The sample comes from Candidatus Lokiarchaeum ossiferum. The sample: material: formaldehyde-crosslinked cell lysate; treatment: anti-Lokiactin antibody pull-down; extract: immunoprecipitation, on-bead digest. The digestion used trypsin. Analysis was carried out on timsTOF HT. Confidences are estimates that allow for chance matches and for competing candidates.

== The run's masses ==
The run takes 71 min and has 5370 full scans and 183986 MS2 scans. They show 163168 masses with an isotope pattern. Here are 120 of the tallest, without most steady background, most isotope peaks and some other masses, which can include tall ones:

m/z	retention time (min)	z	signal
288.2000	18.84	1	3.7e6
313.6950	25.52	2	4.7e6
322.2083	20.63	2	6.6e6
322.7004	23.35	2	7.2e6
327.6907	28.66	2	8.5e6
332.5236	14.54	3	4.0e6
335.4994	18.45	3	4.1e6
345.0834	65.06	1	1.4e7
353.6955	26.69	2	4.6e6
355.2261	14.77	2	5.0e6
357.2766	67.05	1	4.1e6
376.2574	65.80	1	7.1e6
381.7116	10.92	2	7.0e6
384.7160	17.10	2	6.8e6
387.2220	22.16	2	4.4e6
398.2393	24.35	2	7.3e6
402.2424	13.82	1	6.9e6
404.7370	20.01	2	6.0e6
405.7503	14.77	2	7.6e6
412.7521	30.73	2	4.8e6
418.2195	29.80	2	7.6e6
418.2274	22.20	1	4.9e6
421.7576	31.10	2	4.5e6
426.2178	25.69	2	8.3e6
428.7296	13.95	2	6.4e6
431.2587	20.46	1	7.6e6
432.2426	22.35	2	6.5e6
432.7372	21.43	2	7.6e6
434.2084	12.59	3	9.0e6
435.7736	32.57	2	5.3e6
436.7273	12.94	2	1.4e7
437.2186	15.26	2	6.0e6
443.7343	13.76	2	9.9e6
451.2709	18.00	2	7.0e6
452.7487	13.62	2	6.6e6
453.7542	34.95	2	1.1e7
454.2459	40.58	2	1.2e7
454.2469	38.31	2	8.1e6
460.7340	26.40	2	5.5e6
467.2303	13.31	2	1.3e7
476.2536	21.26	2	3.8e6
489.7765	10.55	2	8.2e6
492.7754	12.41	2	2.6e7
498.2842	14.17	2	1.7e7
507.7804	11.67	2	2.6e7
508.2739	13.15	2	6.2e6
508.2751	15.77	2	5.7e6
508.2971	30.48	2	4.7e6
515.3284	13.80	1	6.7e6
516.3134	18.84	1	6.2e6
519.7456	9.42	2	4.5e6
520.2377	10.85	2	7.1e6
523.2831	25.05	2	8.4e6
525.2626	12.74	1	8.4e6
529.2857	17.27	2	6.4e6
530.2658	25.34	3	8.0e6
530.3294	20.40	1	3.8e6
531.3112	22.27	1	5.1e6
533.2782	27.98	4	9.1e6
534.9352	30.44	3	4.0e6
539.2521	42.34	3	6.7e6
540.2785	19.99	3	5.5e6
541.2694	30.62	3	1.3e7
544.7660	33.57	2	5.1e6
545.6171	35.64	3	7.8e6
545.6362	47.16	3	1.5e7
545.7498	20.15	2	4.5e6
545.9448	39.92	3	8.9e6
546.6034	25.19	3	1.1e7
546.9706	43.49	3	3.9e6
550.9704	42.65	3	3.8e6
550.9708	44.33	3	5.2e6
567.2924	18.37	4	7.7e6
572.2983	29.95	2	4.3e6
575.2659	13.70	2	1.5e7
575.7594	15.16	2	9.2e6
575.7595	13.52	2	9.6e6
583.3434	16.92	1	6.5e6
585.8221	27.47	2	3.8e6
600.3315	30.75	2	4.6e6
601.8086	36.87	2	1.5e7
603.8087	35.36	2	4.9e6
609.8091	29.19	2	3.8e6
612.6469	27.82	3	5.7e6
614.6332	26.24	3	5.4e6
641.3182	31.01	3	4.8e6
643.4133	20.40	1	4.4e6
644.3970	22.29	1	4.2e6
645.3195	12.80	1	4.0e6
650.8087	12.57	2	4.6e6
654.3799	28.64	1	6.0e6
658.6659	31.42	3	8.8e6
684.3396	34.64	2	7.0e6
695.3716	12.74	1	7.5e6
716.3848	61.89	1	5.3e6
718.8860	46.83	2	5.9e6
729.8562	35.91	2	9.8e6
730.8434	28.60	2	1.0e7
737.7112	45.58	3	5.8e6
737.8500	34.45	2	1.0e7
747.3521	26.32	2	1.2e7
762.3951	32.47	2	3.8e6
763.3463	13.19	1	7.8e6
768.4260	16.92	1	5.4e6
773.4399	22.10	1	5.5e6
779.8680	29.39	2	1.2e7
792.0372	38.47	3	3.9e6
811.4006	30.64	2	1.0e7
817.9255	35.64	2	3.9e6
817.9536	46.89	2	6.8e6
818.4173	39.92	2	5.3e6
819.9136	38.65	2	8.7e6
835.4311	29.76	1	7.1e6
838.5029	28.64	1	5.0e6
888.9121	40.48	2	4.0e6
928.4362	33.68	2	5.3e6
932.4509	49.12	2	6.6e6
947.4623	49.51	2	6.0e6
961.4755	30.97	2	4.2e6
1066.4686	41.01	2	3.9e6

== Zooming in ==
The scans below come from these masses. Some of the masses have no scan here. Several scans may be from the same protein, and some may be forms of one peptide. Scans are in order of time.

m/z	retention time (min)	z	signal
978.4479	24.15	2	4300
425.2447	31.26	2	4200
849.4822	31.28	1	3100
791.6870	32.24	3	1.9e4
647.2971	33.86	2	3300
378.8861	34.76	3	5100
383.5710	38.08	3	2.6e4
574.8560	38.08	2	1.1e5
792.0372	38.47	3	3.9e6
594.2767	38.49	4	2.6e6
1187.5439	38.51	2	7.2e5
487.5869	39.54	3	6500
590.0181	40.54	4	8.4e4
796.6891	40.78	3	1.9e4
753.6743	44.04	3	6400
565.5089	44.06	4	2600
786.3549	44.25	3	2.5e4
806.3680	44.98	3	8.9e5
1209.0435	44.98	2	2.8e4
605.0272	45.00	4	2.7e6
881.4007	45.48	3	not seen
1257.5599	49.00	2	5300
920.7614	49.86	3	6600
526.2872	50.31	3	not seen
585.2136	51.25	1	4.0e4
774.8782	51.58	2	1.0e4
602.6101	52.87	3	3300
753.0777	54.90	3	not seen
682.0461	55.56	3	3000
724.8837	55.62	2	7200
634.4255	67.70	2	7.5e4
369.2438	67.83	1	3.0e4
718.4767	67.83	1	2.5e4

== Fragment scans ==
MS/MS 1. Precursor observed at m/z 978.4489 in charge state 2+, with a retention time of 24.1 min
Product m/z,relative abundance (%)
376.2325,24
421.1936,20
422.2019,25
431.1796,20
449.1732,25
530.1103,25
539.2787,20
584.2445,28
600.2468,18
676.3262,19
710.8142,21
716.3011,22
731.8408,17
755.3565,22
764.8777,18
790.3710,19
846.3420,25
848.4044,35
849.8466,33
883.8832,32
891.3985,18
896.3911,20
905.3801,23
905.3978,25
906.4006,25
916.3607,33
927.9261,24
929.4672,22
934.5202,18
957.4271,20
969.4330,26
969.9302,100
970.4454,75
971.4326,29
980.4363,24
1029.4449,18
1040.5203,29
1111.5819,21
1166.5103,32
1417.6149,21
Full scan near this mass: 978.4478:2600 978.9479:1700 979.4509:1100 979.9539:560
Fragment annotation:
539.28	y(4)+
790.37	y(6)+ +NH
1040.52	y(8)+ +LH
1111.58	y(9)+ +A
927.93	y(15)++
916.36	b(8)+
1029.44	b(9)+ +L
1166.51	b(10)+ +H
1417.61	b(12)+ +NH
905.40	b(15)++ +YTQ
896.39	b(15)-H2O++
969.43	precursor-H2O++
969.93	precursor-NH3++
Best hit: TC[Carbamidomethyl]SVMHEALHNHYTQK
Posterior probability: 0.65

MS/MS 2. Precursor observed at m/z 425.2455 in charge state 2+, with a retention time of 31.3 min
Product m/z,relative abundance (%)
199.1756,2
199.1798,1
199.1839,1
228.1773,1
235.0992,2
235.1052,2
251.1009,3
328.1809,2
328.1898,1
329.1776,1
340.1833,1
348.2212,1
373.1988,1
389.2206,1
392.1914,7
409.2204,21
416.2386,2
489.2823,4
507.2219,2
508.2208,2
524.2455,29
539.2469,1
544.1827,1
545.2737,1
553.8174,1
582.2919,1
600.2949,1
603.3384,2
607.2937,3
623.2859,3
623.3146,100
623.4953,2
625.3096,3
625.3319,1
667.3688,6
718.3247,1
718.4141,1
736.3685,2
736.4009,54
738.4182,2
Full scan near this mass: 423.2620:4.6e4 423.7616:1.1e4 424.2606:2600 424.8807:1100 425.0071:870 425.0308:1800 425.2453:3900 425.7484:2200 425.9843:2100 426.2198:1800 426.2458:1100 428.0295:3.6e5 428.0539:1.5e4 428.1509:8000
Fragment annotation:
409.22	y(3)+ +YAR
524.25	y(4)+ +D
623.31	y(5)+ +V
736.40	y(6)+ +L
392.19	y(3)-NH3+
507.22	y(4)-NH3+
199.18	a(2)+
416.24	precursor-H2O++
Best hit: ILVDYAR
Posterior probability: 0.85
From: Proteasome subunit alpha (NEF87_003031, A0ABY6HTK3)

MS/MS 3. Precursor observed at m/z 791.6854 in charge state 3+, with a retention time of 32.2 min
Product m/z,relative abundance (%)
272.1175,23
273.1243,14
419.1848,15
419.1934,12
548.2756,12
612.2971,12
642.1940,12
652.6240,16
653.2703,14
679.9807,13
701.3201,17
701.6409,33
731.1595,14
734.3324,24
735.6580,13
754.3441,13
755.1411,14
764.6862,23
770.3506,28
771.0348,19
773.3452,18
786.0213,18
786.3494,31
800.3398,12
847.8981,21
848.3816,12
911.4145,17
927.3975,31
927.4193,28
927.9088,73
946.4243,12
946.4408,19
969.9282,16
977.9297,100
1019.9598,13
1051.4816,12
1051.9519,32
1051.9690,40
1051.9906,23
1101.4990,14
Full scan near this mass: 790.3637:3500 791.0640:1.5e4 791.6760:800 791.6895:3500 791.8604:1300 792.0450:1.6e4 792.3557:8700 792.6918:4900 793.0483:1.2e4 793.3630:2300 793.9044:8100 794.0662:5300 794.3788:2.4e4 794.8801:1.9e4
Fragment annotation:
773.35	y(6)+
612.30	y(10)++
754.34	y(12)++ +M[Oxidation]H
927.40	y(15)++ +C[Carbamidomethyl]SV
977.93	y(16)++ +T
1051.48	y(17)++ +F
734.33	y(18)+++ +V
419.19	b(4)+
770.35	precursor-CH4SO+++
786.02	precursor-NH3+++
786.35	precursor-NH3+++ iso1
1051.99	y(17)++ iso1
Best hit: GDVFTC[Carbamidomethyl]SVM[Oxidation]HEALHN[Ammonia-loss]HYTQK
Posterior probability: 0.20
Not ruled out: GDVFTC[Carbamidomethyl]SVM[Oxidation]HEALHNHYTQ[Ammonia-loss]K 0.10

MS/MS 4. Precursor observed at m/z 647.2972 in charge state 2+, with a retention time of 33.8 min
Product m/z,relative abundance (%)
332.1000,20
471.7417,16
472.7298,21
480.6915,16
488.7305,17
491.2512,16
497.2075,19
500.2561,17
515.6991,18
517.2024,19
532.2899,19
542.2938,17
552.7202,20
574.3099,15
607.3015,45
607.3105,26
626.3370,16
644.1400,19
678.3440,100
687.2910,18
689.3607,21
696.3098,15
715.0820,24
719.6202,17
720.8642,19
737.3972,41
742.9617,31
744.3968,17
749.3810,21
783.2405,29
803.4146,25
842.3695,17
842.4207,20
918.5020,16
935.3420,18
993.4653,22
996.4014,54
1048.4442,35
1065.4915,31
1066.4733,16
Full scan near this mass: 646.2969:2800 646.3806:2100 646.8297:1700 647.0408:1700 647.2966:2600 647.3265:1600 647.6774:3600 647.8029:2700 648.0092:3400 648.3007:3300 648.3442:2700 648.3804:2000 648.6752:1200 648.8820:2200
Fragment annotation:
607.30	y(5)+
678.34	y(6)+ +A
749.38	y(7)+ +A
1065.49	y(10)+ +SDN
687.29	b(7)+
1048.44	y(10)-NH3+
Best hit: VESDNAAGLMMR
Posterior probability: 0.90
From: Putative methylthioribose-1-phosphate isomerase (NEF87_003873, A0ABY6HVN6)

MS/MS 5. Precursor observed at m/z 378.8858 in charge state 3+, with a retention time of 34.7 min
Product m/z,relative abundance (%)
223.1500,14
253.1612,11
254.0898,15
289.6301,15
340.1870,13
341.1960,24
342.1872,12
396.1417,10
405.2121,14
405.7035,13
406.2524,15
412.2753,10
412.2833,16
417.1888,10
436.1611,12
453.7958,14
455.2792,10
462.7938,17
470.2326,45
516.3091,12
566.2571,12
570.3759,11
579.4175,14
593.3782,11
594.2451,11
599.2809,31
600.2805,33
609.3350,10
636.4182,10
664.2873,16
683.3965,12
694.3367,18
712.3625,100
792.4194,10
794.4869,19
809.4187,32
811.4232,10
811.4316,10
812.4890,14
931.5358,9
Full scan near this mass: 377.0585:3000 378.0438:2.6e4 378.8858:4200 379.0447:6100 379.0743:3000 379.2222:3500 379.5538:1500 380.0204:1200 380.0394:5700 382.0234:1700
Fragment annotation:
341.20	y(3)+ +HGK
470.23	y(4)+ +E
599.28	y(5)+ +E
712.36	y(6)+ +I
809.42	y(7)+ +P
405.21	y(7)++
931.54	b(8)+
340.19	internal PIE
Best hit: IVLPIEEHGK
Posterior probability: 0.99
From: FHA domain-containing protein (NEF87_002798, A0ABY6HSM5)

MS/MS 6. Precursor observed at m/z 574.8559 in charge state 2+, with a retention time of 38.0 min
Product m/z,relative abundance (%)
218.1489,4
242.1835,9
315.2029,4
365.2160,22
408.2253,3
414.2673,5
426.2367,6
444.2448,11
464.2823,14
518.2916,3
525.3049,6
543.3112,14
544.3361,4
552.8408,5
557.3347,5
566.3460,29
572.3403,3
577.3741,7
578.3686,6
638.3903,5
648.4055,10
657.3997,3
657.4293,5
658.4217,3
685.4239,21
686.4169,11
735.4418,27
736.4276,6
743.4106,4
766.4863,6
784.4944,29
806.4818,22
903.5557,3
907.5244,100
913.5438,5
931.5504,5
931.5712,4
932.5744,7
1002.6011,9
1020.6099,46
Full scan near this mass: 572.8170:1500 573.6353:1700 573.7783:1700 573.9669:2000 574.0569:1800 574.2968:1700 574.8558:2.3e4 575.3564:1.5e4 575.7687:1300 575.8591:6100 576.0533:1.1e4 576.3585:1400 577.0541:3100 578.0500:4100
Fragment annotation:
218.15	y(2)+ +AK
365.22	y(3)+ +F
464.28	y(4)+ +V
577.37	y(5)+ +L
648.41	y(6)+ +A
735.44	y(7)+ +S
806.48	y(8)+ +A
907.52	y(9)+ +T
1020.61	y(10)+ +L
242.18	b(2)+ +KL
414.27	b(4)+ +TA
572.34	b(6)+ +SA
685.42	b(7)+ +L
784.49	b(8)+ +V
931.57	b(9)+ +F
1002.60	b(10)+ +A
766.49	b(8)-H2O+
913.54	b(9)-H2O+
657.43	a(7)+
566.35	precursor-NH3++
Best hit: KLTASALVFAK
Posterior probability: 0.99
From: DNA-binding protein HMt-2 (NEF87_003444, A0ABY6HXH5)

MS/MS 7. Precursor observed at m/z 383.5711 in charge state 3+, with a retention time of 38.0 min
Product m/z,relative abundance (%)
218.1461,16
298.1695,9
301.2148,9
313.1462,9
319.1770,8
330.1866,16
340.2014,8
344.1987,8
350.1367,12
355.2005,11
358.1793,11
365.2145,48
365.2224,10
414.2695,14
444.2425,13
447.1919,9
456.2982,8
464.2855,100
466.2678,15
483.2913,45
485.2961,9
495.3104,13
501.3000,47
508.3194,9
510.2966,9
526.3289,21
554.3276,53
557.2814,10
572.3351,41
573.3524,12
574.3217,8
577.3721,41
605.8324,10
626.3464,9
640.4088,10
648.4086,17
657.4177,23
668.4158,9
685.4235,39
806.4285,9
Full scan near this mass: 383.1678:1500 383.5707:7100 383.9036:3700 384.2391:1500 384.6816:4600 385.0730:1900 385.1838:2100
Same neutral mass as scan 6, in a different charge state and at about the same time. Recurring here: scan 6's b(4)+, b(6)+, b(7)+, y(2)+, y(3)+, y(4)+, y(5)+ and y(6)+.
Fragment annotation:
218.15	y(2)+ +AK
365.21	y(3)+ +F
464.29	y(4)+ +V
577.37	y(5)+ +L
648.41	y(6)+ +A
414.27	b(4)+
501.30	b(5)+ +S
572.34	b(6)+ +A
685.42	b(7)+ +L
483.29	b(5)-H2O+
554.33	b(6)-H2O+
Best hit: KLTASALVFAK
Posterior probability: 0.99
From: DNA-binding protein HMt-2 (NEF87_003444, A0ABY6HXH5)

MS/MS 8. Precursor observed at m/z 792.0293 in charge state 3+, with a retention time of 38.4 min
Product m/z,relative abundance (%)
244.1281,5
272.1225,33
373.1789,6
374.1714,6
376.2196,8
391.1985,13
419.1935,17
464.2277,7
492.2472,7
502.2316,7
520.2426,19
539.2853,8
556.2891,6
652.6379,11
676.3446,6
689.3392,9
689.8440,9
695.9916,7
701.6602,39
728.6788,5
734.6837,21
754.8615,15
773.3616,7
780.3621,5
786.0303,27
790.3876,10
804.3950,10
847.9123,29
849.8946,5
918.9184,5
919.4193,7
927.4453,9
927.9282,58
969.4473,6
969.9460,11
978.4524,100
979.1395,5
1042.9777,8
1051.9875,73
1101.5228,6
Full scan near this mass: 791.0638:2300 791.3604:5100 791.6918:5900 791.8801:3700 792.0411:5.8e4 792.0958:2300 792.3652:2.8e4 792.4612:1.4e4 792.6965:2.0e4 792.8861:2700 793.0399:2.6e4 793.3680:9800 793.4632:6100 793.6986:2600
Fragment annotation:
376.22	y(3)+ +TQK
539.29	y(4)+ +Y
676.34	y(5)+ +H
790.39	y(6)+ +N
927.45	y(7)+ +H
464.23	y(7)++
556.29	y(9)++ +AL
689.34	y(11)++ +HE
754.86	y(12)++ +M
804.40	y(13)++ +V
847.91	y(14)++ +S
927.93	y(15)++ +C[Carbamidomethyl]
978.45	y(16)++ +T
1051.99	y(17)++ +F
701.66	y(17)+++
1101.52	y(18)++ +V
734.68	y(18)+++
272.12	b(3)+ +GDV
419.19	b(4)+ +F
520.24	b(5)+ +T
773.36	y(6)-NH3+
918.92	y(15)-H2O++
919.42	y(15)-NH3++
969.45	y(16)-H2O++
969.95	y(16)-NH3++
1042.98	y(17)-H2O++
502.23	b(5)-H2O+
244.13	a(3)+
391.20	a(4)+
492.25	a(5)+
786.03	precursor-H2O+++
689.84	y(11)++ iso1
Best hit: GDVFTC[Carbamidomethyl]SVMHEALHNHYTQK
Posterior probability: 0.99

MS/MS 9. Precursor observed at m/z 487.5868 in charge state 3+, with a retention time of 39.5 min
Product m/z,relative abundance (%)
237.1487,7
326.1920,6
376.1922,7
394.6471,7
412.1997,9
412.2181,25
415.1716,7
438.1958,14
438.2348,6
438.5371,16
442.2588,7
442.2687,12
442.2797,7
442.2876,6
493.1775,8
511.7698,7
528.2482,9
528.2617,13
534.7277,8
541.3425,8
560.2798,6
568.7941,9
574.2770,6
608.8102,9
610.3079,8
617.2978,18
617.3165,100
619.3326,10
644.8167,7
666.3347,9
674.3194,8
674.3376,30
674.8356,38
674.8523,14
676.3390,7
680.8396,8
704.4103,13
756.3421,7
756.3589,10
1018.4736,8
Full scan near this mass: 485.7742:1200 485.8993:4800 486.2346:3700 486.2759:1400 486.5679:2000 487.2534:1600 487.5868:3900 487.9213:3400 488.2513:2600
Fragment annotation:
442.28	y(4)+
541.34	y(5)+ +V
704.41	y(6)+ +Y
415.17	b(3)+ +YHN
528.26	b(4)+ +I
756.34	b(6)+ +PM
1018.47	b(8)+ +YV
Best hit: YHNIPMYVVAPR isolated at M+1
Posterior probability: 0.75
Not ruled out: LNMNIDRADITGK 0.10
From: Putative methylthioribose-1-phosphate isomerase (NEF87_003873, A0ABY6HVN6), if the peptide is right

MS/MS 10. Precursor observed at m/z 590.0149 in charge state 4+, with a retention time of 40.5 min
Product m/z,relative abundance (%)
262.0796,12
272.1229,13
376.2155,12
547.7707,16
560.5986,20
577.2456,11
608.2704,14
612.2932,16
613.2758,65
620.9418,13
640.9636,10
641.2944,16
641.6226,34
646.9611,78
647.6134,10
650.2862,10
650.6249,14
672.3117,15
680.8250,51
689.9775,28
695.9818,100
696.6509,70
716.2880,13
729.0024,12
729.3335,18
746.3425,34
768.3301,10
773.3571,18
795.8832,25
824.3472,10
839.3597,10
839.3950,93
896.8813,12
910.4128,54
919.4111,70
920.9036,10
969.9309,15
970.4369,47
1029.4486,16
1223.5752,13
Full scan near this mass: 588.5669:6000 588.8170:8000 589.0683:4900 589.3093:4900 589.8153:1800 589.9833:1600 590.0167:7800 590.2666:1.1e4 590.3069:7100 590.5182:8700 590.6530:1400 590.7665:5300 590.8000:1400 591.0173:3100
Compared with scan 8, the neutral mass is about 17.04 Da lighter. Recurring here: scan 8's b(3)+ and y(3)+. Moved by the same mass, divided by the ion's charge: that scan's y(6)+ to 773.36, y(7)+ to 910.41, y(9)++ to 547.77, y(11)++ to 680.83, y(12)++ to 746.34.
Fragment annotation:
376.22	y(3)+ +TQK
773.36	y(6)+ +N[Ammonia-loss]HY
910.41	y(7)+ +H
547.77	y(9)++ +AL
1223.58	y(10)+ +E
612.29	y(10)++
680.83	y(11)++ +H
746.34	y(12)++ +M
795.88	y(13)++ +V
839.40	y(14)++ +S
919.41	y(15)++ +C[Carbamidomethyl]
613.28	y(15)+++
969.93	y(16)++ +T
646.96	y(16)+++
695.98	y(17)+++ +F
729.00	y(18)+++ +V
272.12	b(3)+ +GDV
672.31	y(11)-NH3++
729.33	y(18)+++ iso1
Best hit: GDVFTC[Carbamidomethyl]SVMHEALHN[Ammonia-loss]HYTQK
Posterior probability: 0.65
Not ruled out: GDVFTC[Carbamidomethyl]SVMHEALHNHYTQ[Ammonia-loss]K 0.05

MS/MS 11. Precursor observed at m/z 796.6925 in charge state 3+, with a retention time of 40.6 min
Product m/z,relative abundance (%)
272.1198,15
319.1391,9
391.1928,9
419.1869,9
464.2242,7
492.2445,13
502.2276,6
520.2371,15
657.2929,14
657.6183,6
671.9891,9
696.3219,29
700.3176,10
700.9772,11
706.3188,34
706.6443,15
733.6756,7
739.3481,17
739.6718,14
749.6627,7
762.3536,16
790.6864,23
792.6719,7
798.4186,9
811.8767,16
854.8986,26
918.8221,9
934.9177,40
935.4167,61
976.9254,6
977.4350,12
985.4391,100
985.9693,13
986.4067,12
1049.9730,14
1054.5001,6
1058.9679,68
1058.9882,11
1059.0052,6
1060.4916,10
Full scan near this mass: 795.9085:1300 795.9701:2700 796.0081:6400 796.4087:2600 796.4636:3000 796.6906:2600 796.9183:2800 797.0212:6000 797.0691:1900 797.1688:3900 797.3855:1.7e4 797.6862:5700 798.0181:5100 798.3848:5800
Fragment annotation:
464.22	y(7)++
696.32	y(11)++
854.90	y(14)++ +SVM
934.92	y(15)++ +C[Carbamidomethyl]
985.44	y(16)++ +T
1058.99	y(17)++ +F
706.32	y(17)+++
272.12	b(3)+ +GDV
419.19	b(4)+ +F
520.24	b(5)+ +T
976.93	y(16)-NH3++
1049.97	y(17)-H2O++
502.23	b(5)-H2O+
391.19	a(4)+
790.69	precursor-H2O+++
935.42	y(15)++ iso1
977.44	y(16)-NH3++ iso1
Best hit: GDVFTC[Carbamidomethyl]SVMHE[Methyl]ALHNHYTQK
Posterior probability: 0.30

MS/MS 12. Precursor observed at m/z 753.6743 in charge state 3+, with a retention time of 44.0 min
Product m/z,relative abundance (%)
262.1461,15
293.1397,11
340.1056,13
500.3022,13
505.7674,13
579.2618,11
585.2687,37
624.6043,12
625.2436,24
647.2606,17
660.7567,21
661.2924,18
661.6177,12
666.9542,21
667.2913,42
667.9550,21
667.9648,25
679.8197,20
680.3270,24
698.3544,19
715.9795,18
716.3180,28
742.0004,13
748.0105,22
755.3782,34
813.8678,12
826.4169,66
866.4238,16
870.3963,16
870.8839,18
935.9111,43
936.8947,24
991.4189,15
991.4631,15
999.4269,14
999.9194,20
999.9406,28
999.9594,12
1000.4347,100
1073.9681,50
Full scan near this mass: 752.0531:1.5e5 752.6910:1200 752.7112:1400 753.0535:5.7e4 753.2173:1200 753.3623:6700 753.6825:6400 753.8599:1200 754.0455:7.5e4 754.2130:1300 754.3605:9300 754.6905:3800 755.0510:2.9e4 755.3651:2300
Fragment annotation:
262.15	y(2)+ +SR
585.27	y(5)+ +HAD
293.14	y(5)++
698.35	y(6)+ +L
755.38	y(7)+ +G
826.42	y(8)+ +A
505.77	y(10)++ +AI
679.82	y(13)++ +MGC[Carbamidomethyl]
870.40	y(16)++ +DEH
935.91	y(17)++ +M
999.94	y(18)++ +Q
666.95	y(18)+++
715.98	y(19)+++ +F
625.24	b(10)++
660.76	b(11)++ +A
999.43	b(18)++
991.42	y(18)-NH3++
748.01	precursor-NH3+++
667.29	y(18)+++ iso1
680.33	y(13)++ iso1
716.32	y(19)+++ iso1
Best hit: IFQMDEHMGC[Carbamidomethyl]AIAGLHADSR
Posterior probability: 0.99
From: Proteasome subunit alpha (NEF87_003031, A0ABY6HTK3)

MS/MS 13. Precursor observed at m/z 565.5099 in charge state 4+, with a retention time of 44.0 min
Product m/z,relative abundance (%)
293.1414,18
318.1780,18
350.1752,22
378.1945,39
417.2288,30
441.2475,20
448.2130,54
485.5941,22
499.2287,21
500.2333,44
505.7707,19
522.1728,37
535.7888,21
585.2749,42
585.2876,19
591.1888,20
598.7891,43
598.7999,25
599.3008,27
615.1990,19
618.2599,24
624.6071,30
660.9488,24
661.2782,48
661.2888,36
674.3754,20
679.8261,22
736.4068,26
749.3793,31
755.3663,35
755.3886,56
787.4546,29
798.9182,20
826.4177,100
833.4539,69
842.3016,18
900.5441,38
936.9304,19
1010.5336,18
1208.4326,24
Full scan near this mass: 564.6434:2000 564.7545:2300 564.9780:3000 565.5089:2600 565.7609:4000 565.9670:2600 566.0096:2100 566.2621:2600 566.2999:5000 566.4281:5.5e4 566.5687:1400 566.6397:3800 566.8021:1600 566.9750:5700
The same neutral mass as scan 12, in a different charge state and at about the same time. Shared peaks include that scan's y(5)+, y(5)++, y(7)+, y(8)+, y(10)++ and y(13)++.
Fragment annotation:
448.21	y(4)+
585.27	y(5)+ +H
293.14	y(5)++
755.39	y(7)+ +GL
378.19	y(7)++
826.42	y(8)+ +A
1010.53	y(10)+ +AI
505.77	y(10)++
679.83	y(13)++ +MGC[Carbamidomethyl]
499.23	y(14)+++ +H
618.26	b(5)-NH3+
Best hit: IFQMDEHMGC[Carbamidomethyl]AIAGLHADSR
Posterior probability: 0.90
From: Proteasome subunit alpha (NEF87_003031, A0ABY6HTK3)

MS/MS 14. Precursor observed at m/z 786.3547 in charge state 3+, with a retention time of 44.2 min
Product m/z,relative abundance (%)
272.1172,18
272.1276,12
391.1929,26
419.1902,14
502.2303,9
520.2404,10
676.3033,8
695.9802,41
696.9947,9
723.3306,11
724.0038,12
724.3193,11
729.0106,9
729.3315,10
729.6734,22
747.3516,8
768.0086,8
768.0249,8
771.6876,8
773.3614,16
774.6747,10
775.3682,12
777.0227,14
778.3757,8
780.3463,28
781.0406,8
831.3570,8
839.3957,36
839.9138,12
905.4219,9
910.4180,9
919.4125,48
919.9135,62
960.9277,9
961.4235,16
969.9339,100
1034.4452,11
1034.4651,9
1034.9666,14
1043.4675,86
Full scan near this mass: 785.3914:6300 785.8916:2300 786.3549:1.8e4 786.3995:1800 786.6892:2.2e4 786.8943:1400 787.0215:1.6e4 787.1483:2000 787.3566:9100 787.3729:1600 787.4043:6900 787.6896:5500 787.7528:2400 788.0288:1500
Fragment annotation:
773.36	y(6)+
910.42	y(7)+ +H
839.40	y(14)++
919.41	y(15)++ +C[Carbamidomethyl]
969.93	y(16)++ +T
1043.47	y(17)++ +F
695.98	y(17)+++
272.13	b(3)+ +GDV
419.19	b(4)+ +F
520.24	b(5)+ +T
724.32	b(13)++
960.93	y(16)-H2O++
961.42	y(16)-NH3++
1034.47	y(17)-H2O++
1034.97	y(17)-NH3++
502.23	b(5)-H2O+
780.35	precursor-H2O+++
919.91	y(15)++ iso1
Best hit: GDVFTC[Carbamidomethyl]SVMHEALHN[Ammonia-loss]HYTQK
Posterior probability: 0.25
Not ruled out: GDVFTC[Carbamidomethyl]SVMHEALHNHYTQ[Ammonia-loss]K 0.15

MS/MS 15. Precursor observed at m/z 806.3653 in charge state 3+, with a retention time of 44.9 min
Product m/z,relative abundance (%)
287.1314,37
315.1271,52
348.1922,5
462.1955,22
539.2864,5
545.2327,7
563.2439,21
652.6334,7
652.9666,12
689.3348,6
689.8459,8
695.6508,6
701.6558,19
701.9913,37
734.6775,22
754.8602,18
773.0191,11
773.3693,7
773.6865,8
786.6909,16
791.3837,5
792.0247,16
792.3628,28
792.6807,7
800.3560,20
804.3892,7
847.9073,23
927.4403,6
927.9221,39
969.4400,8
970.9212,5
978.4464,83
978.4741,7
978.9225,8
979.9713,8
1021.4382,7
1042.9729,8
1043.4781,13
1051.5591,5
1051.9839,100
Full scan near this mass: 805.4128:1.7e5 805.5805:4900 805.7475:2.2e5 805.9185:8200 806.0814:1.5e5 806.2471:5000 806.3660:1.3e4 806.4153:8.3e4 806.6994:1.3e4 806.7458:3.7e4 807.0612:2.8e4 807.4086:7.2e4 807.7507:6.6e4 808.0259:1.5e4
Relative to scan 8, the neutral mass is about 43.01 Da heavier. Shared peaks include scan 8's y(12)++, y(13)++, y(14)++, y(15)++, y(16)++, y(17)++, y(17)+++ and y(18)+++. Moved by the same mass: that scan's b(3)+ to 315.13, b(4)+ to 462.20, b(5)+ to 563.24.
Fragment annotation:
539.29	y(4)+
927.44	y(7)+ +HNH
689.33	y(11)++
754.86	y(12)++ +M
804.39	y(13)++ +V
847.91	y(14)++ +S
927.92	y(15)++ +C[Carbamidomethyl]
978.45	y(16)++ +T
1051.98	y(17)++ +F
701.66	y(17)+++
734.68	y(18)+++ +V
773.02	y(19)+++ +D
315.13	b(3)+ +[Carbamyl]-GDV
462.20	b(4)+ +F
563.24	b(5)+ +T
1021.44	b(17)++
773.37	y(6)-NH3+
969.44	y(16)-H2O++
1042.97	y(17)-H2O++
1043.48	y(17)-NH3++
545.23	b(5)-H2O+
287.13	a(3)+
800.36	precursor-H2O+++
348.19	internal VFT
701.99	y(17)+++ iso1
Best hit: [Carbamyl]-GDVFTC[Carbamidomethyl]SVMHEALHNHYTQK
Posterior probability: 0.90

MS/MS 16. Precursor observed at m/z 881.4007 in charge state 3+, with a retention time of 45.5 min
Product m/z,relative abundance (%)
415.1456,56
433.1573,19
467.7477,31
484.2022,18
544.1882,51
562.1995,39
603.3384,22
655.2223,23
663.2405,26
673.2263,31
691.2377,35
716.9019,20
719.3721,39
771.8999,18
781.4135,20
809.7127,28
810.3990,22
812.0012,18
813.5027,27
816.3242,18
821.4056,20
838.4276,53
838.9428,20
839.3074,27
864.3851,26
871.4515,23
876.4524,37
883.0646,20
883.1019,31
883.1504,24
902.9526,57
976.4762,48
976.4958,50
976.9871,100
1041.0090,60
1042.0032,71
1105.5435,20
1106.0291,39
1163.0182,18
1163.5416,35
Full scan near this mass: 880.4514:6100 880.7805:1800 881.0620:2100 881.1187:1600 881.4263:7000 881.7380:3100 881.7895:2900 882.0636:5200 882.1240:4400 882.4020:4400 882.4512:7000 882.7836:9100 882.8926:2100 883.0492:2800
Fragment annotation:
719.37	y(6)+
838.43	y(15)++
902.95	y(16)++ +E
976.48	y(17)++ +F
1041.01	y(18)++ +E
1105.54	y(19)++ +E
1163.02	y(20)++ +D
433.16	b(4)+
562.20	b(5)+ +E
691.24	b(6)+ +E
771.90	y(14)-H2O++
415.15	b(4)-H2O+
544.19	b(5)-H2O+
673.23	b(6)-H2O+
Best hit: ESTDEEFEDENLSIATISAEERK
Posterior probability: 0.90
From: Proteasome subunit alpha (NEF87_003031, A0ABY6HTK3)

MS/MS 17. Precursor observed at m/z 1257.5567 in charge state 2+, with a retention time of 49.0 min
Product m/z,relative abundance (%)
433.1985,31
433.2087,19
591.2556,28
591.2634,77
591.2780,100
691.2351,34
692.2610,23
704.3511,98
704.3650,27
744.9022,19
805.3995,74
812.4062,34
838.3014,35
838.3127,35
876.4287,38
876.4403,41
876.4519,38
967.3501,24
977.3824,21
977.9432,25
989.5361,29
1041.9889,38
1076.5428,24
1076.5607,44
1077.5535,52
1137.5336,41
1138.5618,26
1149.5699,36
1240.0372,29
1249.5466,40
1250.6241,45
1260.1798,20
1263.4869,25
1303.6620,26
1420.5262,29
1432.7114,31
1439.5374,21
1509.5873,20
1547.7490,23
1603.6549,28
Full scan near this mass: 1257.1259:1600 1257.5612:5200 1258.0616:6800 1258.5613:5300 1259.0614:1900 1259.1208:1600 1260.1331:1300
Fragment annotation:
433.21	y(3)+ +EER
591.28	y(5)+ +SA
704.35	y(6)+ +I
805.40	y(7)+ +T
876.44	y(8)+ +A
989.54	y(9)+ +I
1076.56	y(10)+ +S
1303.66	y(12)+ +NL
1432.71	y(13)+ +E
1547.75	y(14)+ +D
691.24	b(6)+
838.31	b(7)+ +F
967.35	b(8)+ +E
1420.53	b(12)-H2O+
Best hit: ESTDEEFEDENLSIATISAEER
Posterior probability: 0.99
From: Proteasome subunit alpha (NEF87_003031, A0ABY6HTK3)

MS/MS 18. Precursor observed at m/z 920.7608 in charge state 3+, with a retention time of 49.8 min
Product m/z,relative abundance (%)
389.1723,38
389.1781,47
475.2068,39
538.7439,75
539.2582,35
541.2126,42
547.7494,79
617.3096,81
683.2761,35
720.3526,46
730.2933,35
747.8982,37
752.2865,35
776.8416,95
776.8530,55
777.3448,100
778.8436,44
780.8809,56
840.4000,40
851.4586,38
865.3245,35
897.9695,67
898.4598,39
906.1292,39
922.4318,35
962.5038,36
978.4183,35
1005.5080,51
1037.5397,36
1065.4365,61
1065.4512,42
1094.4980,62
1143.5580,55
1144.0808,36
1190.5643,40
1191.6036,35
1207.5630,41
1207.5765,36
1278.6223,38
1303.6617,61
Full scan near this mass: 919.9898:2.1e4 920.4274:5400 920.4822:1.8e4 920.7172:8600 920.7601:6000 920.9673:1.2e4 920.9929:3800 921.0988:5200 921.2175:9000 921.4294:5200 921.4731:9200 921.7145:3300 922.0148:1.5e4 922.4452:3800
Fragment annotation: none made
Best hit: not identified

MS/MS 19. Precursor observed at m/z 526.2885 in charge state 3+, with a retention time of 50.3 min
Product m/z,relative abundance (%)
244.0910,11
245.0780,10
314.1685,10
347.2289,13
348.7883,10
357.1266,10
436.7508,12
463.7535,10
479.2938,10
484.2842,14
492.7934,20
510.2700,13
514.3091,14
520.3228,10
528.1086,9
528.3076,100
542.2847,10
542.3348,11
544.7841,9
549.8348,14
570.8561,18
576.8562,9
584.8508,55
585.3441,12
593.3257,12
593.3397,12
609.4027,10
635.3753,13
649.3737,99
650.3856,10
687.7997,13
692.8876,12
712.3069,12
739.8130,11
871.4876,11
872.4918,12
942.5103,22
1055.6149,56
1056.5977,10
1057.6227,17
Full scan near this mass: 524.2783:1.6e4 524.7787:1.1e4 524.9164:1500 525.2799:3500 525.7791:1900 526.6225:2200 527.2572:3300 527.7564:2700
Fragment annotation:
871.49	b(8)+
492.79	b(9)++ +L
1055.61	b(10)+ +A
528.31	b(10)++
584.85	b(11)++ +I
649.37	b(12)++ +E
484.28	b(9)-NH3++
244.09	internal EN
Best hit: KISKGDIELAIENF
Posterior probability: 0.90
From: DNA-binding protein HMt-2 (NEF87_003444, A0ABY6HXH5)

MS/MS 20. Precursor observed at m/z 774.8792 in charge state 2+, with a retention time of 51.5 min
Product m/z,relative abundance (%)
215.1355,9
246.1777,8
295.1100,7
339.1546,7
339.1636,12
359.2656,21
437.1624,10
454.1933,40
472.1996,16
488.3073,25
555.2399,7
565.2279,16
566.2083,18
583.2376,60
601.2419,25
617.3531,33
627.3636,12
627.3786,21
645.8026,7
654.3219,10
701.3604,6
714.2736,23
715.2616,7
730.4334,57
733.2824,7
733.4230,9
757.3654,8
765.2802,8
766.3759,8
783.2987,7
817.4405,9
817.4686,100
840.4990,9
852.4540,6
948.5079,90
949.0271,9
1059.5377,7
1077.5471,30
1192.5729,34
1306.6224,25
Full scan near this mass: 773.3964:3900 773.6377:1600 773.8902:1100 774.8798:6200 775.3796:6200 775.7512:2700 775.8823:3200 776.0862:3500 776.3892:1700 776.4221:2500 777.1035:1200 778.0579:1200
Fragment annotation:
246.18	y(2)+ +VK
359.27	y(3)+ +L
488.31	y(4)+ +E
617.35	y(5)+ +E
730.43	y(6)+ +L
817.47	y(7)+ +S
948.51	y(8)+ +M
1077.55	y(9)+ +E
1192.57	y(10)+ +D
1306.62	y(11)+ +N
472.20	b(4)+
601.24	b(5)+ +E
1059.54	y(9)-H2O+
701.36	y(12)-H2O++
339.16	b(3)-H2O+
454.19	b(4)-H2O+
583.24	b(5)-H2O+
714.27	b(6)-H2O+
715.26	b(6)-NH3+
215.14	a(2)+
766.38	precursor-NH3++
Best hit: ELNDEMSLEELVK
Posterior probability: 0.99
From: Proteasome subunit alpha (NEF87_003031, A0ABY6HTK3)

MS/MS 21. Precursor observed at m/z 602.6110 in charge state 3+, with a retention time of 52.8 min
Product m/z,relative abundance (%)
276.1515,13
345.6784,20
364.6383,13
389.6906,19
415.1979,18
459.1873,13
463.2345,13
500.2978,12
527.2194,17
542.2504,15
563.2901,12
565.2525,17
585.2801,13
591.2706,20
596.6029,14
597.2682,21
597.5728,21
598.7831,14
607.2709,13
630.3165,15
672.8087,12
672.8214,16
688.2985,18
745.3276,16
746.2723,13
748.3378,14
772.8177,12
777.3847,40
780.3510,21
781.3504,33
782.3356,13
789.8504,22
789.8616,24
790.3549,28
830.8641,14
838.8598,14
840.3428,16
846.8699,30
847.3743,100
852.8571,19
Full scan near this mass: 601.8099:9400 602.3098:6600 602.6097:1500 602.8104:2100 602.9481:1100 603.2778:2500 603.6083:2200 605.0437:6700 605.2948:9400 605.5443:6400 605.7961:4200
Fragment annotation: none made
Best hit: no peptide assigned

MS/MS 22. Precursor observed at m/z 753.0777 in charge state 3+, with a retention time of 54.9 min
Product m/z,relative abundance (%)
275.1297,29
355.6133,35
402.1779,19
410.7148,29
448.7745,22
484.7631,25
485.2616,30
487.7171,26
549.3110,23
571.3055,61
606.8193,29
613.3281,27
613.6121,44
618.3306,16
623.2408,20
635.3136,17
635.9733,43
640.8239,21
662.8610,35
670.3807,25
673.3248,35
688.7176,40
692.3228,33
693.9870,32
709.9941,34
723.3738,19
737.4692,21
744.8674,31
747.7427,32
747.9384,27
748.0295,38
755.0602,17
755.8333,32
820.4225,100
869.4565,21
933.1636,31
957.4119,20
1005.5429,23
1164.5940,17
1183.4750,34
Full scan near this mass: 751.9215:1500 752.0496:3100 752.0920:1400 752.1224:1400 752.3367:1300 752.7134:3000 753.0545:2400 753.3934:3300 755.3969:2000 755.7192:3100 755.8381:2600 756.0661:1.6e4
Fragment annotation:
723.37	y(6)+
820.42	y(7)+ +P
410.71	y(7)++
869.46	b(8)+
484.76	b(9)++ +V
662.86	b(13)++
618.33	b(12)-H2O++
485.26	b(9)++ iso1
Best hit: LGRDEIQGVATIALPDLNAYK
Posterior probability: 0.90
From: FHA domain-containing protein (NEF87_002798, A0ABY6HSM5)

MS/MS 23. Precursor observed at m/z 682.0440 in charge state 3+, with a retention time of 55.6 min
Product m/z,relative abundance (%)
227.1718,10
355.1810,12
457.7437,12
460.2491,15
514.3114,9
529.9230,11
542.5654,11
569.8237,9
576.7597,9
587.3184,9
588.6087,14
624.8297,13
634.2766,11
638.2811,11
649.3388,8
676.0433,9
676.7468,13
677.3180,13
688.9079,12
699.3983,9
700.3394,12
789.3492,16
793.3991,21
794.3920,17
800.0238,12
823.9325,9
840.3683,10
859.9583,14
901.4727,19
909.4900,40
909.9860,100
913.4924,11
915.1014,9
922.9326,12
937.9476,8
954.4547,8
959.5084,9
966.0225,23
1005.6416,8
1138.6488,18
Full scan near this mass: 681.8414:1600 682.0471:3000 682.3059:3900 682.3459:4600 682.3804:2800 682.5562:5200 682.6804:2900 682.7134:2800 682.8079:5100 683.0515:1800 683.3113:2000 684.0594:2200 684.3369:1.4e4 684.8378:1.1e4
Fragment annotation:
460.25	y(4)+
793.40	y(6)+ +FW
909.49	y(16)++
966.02	y(17)++ +I
227.17	b(2)+ +II
1138.65	b(11)+
569.82	b(11)++
676.04	precursor-H2O+++
Best hit: IITATRPTAVNLFWAVDR
Posterior probability: 0.90
From: Putative methylthioribose-1-phosphate isomerase (NEF87_003873, A0ABY6HVN6)

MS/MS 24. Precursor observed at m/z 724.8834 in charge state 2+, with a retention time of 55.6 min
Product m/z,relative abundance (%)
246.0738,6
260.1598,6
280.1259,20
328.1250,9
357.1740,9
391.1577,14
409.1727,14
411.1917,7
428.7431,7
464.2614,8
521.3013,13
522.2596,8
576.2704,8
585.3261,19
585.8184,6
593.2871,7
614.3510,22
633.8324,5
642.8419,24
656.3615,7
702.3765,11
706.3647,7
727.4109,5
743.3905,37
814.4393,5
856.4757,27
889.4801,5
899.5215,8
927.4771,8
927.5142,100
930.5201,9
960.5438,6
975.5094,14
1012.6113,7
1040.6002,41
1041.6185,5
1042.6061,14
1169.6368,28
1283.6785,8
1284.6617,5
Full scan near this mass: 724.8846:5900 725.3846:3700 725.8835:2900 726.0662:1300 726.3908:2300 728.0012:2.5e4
Relative to scan 19, the neutral mass is about 128.09 Da lighter. Shifted by that mass, divided by the ion's charge: that scan's b(8)+ to 743.39 (b(7)+ here), b(9)++ to 428.74 (b(8)++ here), b(10)+ to 927.51 (b(9)+ here), b(10)++ to 464.26 (b(9)++ here), b(12)++ to 585.33 (b(11)++ here).
Fragment annotation:
280.13	y(2)+ +NF
409.17	y(3)+ +E
522.26	y(4)+ +I
593.29	y(5)+ +A
706.36	y(6)+ +L
614.35	b(6)+
743.39	b(7)+ +E
856.48	b(8)+ +L
428.74	b(8)++
927.51	b(9)+ +A
464.26	b(9)++
1040.60	b(10)+ +I
1169.64	b(11)+ +E
585.33	b(11)++
1283.68	b(12)+ +N
391.16	y(3)-H2O+
576.27	y(5)-NH3+
633.83	b(12)-NH3++
899.52	a(9)+
357.17	internal IEN
Best hit: ISKGDIELAIENF
Posterior probability: 0.99
From: DNA-binding protein HMt-2 (NEF87_003444, A0ABY6HXH5)

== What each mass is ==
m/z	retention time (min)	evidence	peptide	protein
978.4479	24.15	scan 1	TC[Carbamidomethyl]SVMHEALHNHYTQK (uncertain)	-
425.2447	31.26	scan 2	ILVDYAR	Proteasome subunit alpha (A0ABY6HTK3)
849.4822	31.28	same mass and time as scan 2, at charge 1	ILVDYAR	Proteasome subunit alpha (A0ABY6HTK3)
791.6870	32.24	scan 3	GDVFTC[Carbamidomethyl]SVM[Oxidation]HEALHN[Ammonia-loss]HYTQK (only a guess)	-
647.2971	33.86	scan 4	VESDNAAGLMMR	Putative methylthioribose-1-phosphate isomerase (A0ABY6HVN6)
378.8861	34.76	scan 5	IVLPIEEHGK	FHA domain-containing protein (A0ABY6HSM5)
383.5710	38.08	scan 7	KLTASALVFAK	DNA-binding protein HMt-2 (A0ABY6HXH5)
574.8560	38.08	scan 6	KLTASALVFAK	DNA-binding protein HMt-2 (A0ABY6HXH5)
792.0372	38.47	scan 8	GDVFTC[Carbamidomethyl]SVMHEALHNHYTQK	-
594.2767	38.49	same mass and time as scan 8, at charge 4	GDVFTC[Carbamidomethyl]SVMHEALHNHYTQK	-
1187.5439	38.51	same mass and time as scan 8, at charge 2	GDVFTC[Carbamidomethyl]SVMHEALHNHYTQK	-
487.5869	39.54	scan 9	YHNIPMYVVAPR isolated at M+1 (uncertain)	Putative methylthioribose-1-phosphate isomerase (A0ABY6HVN6), if the peptide is right
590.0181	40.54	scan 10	GDVFTC[Carbamidomethyl]SVMHEALHN[Ammonia-loss]HYTQK (uncertain)	-
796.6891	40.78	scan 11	GDVFTC[Carbamidomethyl]SVMHE[Methyl]ALHNHYTQK (only a guess)	-
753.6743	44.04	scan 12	IFQMDEHMGC[Carbamidomethyl]AIAGLHADSR	Proteasome subunit alpha (A0ABY6HTK3)
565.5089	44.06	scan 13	IFQMDEHMGC[Carbamidomethyl]AIAGLHADSR	Proteasome subunit alpha (A0ABY6HTK3)
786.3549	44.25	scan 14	GDVFTC[Carbamidomethyl]SVMHEALHN[Ammonia-loss]HYTQK (only a guess)	-
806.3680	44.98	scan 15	[Carbamyl]-GDVFTC[Carbamidomethyl]SVMHEALHNHYTQK	-
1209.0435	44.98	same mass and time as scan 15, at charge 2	[Carbamyl]-GDVFTC[Carbamidomethyl]SVMHEALHNHYTQK	-
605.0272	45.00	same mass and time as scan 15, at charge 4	[Carbamyl]-GDVFTC[Carbamidomethyl]SVMHEALHNHYTQK	-
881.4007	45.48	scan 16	ESTDEEFEDENLSIATISAEERK	Proteasome subunit alpha (A0ABY6HTK3)
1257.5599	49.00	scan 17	ESTDEEFEDENLSIATISAEER	Proteasome subunit alpha (A0ABY6HTK3)
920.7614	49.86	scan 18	unlabelled	-
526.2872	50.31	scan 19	KISKGDIELAIENF	DNA-binding protein HMt-2 (A0ABY6HXH5)
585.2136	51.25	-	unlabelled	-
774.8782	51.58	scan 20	ELNDEMSLEELVK	Proteasome subunit alpha (A0ABY6HTK3)
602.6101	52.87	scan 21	unlabelled	-
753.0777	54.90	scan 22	LGRDEIQGVATIALPDLNAYK	FHA domain-containing protein (A0ABY6HSM5)
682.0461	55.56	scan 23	IITATRPTAVNLFWAVDR	Putative methylthioribose-1-phosphate isomerase (A0ABY6HVN6)
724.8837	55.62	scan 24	ISKGDIELAIENF	DNA-binding protein HMt-2 (A0ABY6HXH5)
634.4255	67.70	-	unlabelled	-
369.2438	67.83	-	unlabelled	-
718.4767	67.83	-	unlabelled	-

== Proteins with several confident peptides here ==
- Scans 2, 12, 13, 16, 17 and 20: 5 peptides of Proteasome subunit alpha (NEF87_003031, A0ABY6HTK3). These scans cover residues 68-94, 181-193 and 201-223 of its 236 residues.
- Scans 4 and 23: 2 peptides of Putative methylthioribose-1-phosphate isomerase (NEF87_003873, A0ABY6HVN6). These scans cover residues 85-102 and 215-226 of its 345 residues. Scan 9 may belong here too.
- Scans 5 and 22: 2 peptides of FHA domain-containing protein (NEF87_002798, A0ABY6HSM5). These scans cover residues 172-192 and 245-254 of its 265 residues.
- Scans 6, 7, 19 and 24: 3 peptides of DNA-binding protein HMt-2 (NEF87_003444, A0ABY6HXH5). These scans cover residues 43-53 and 59-72 of its 72 residues.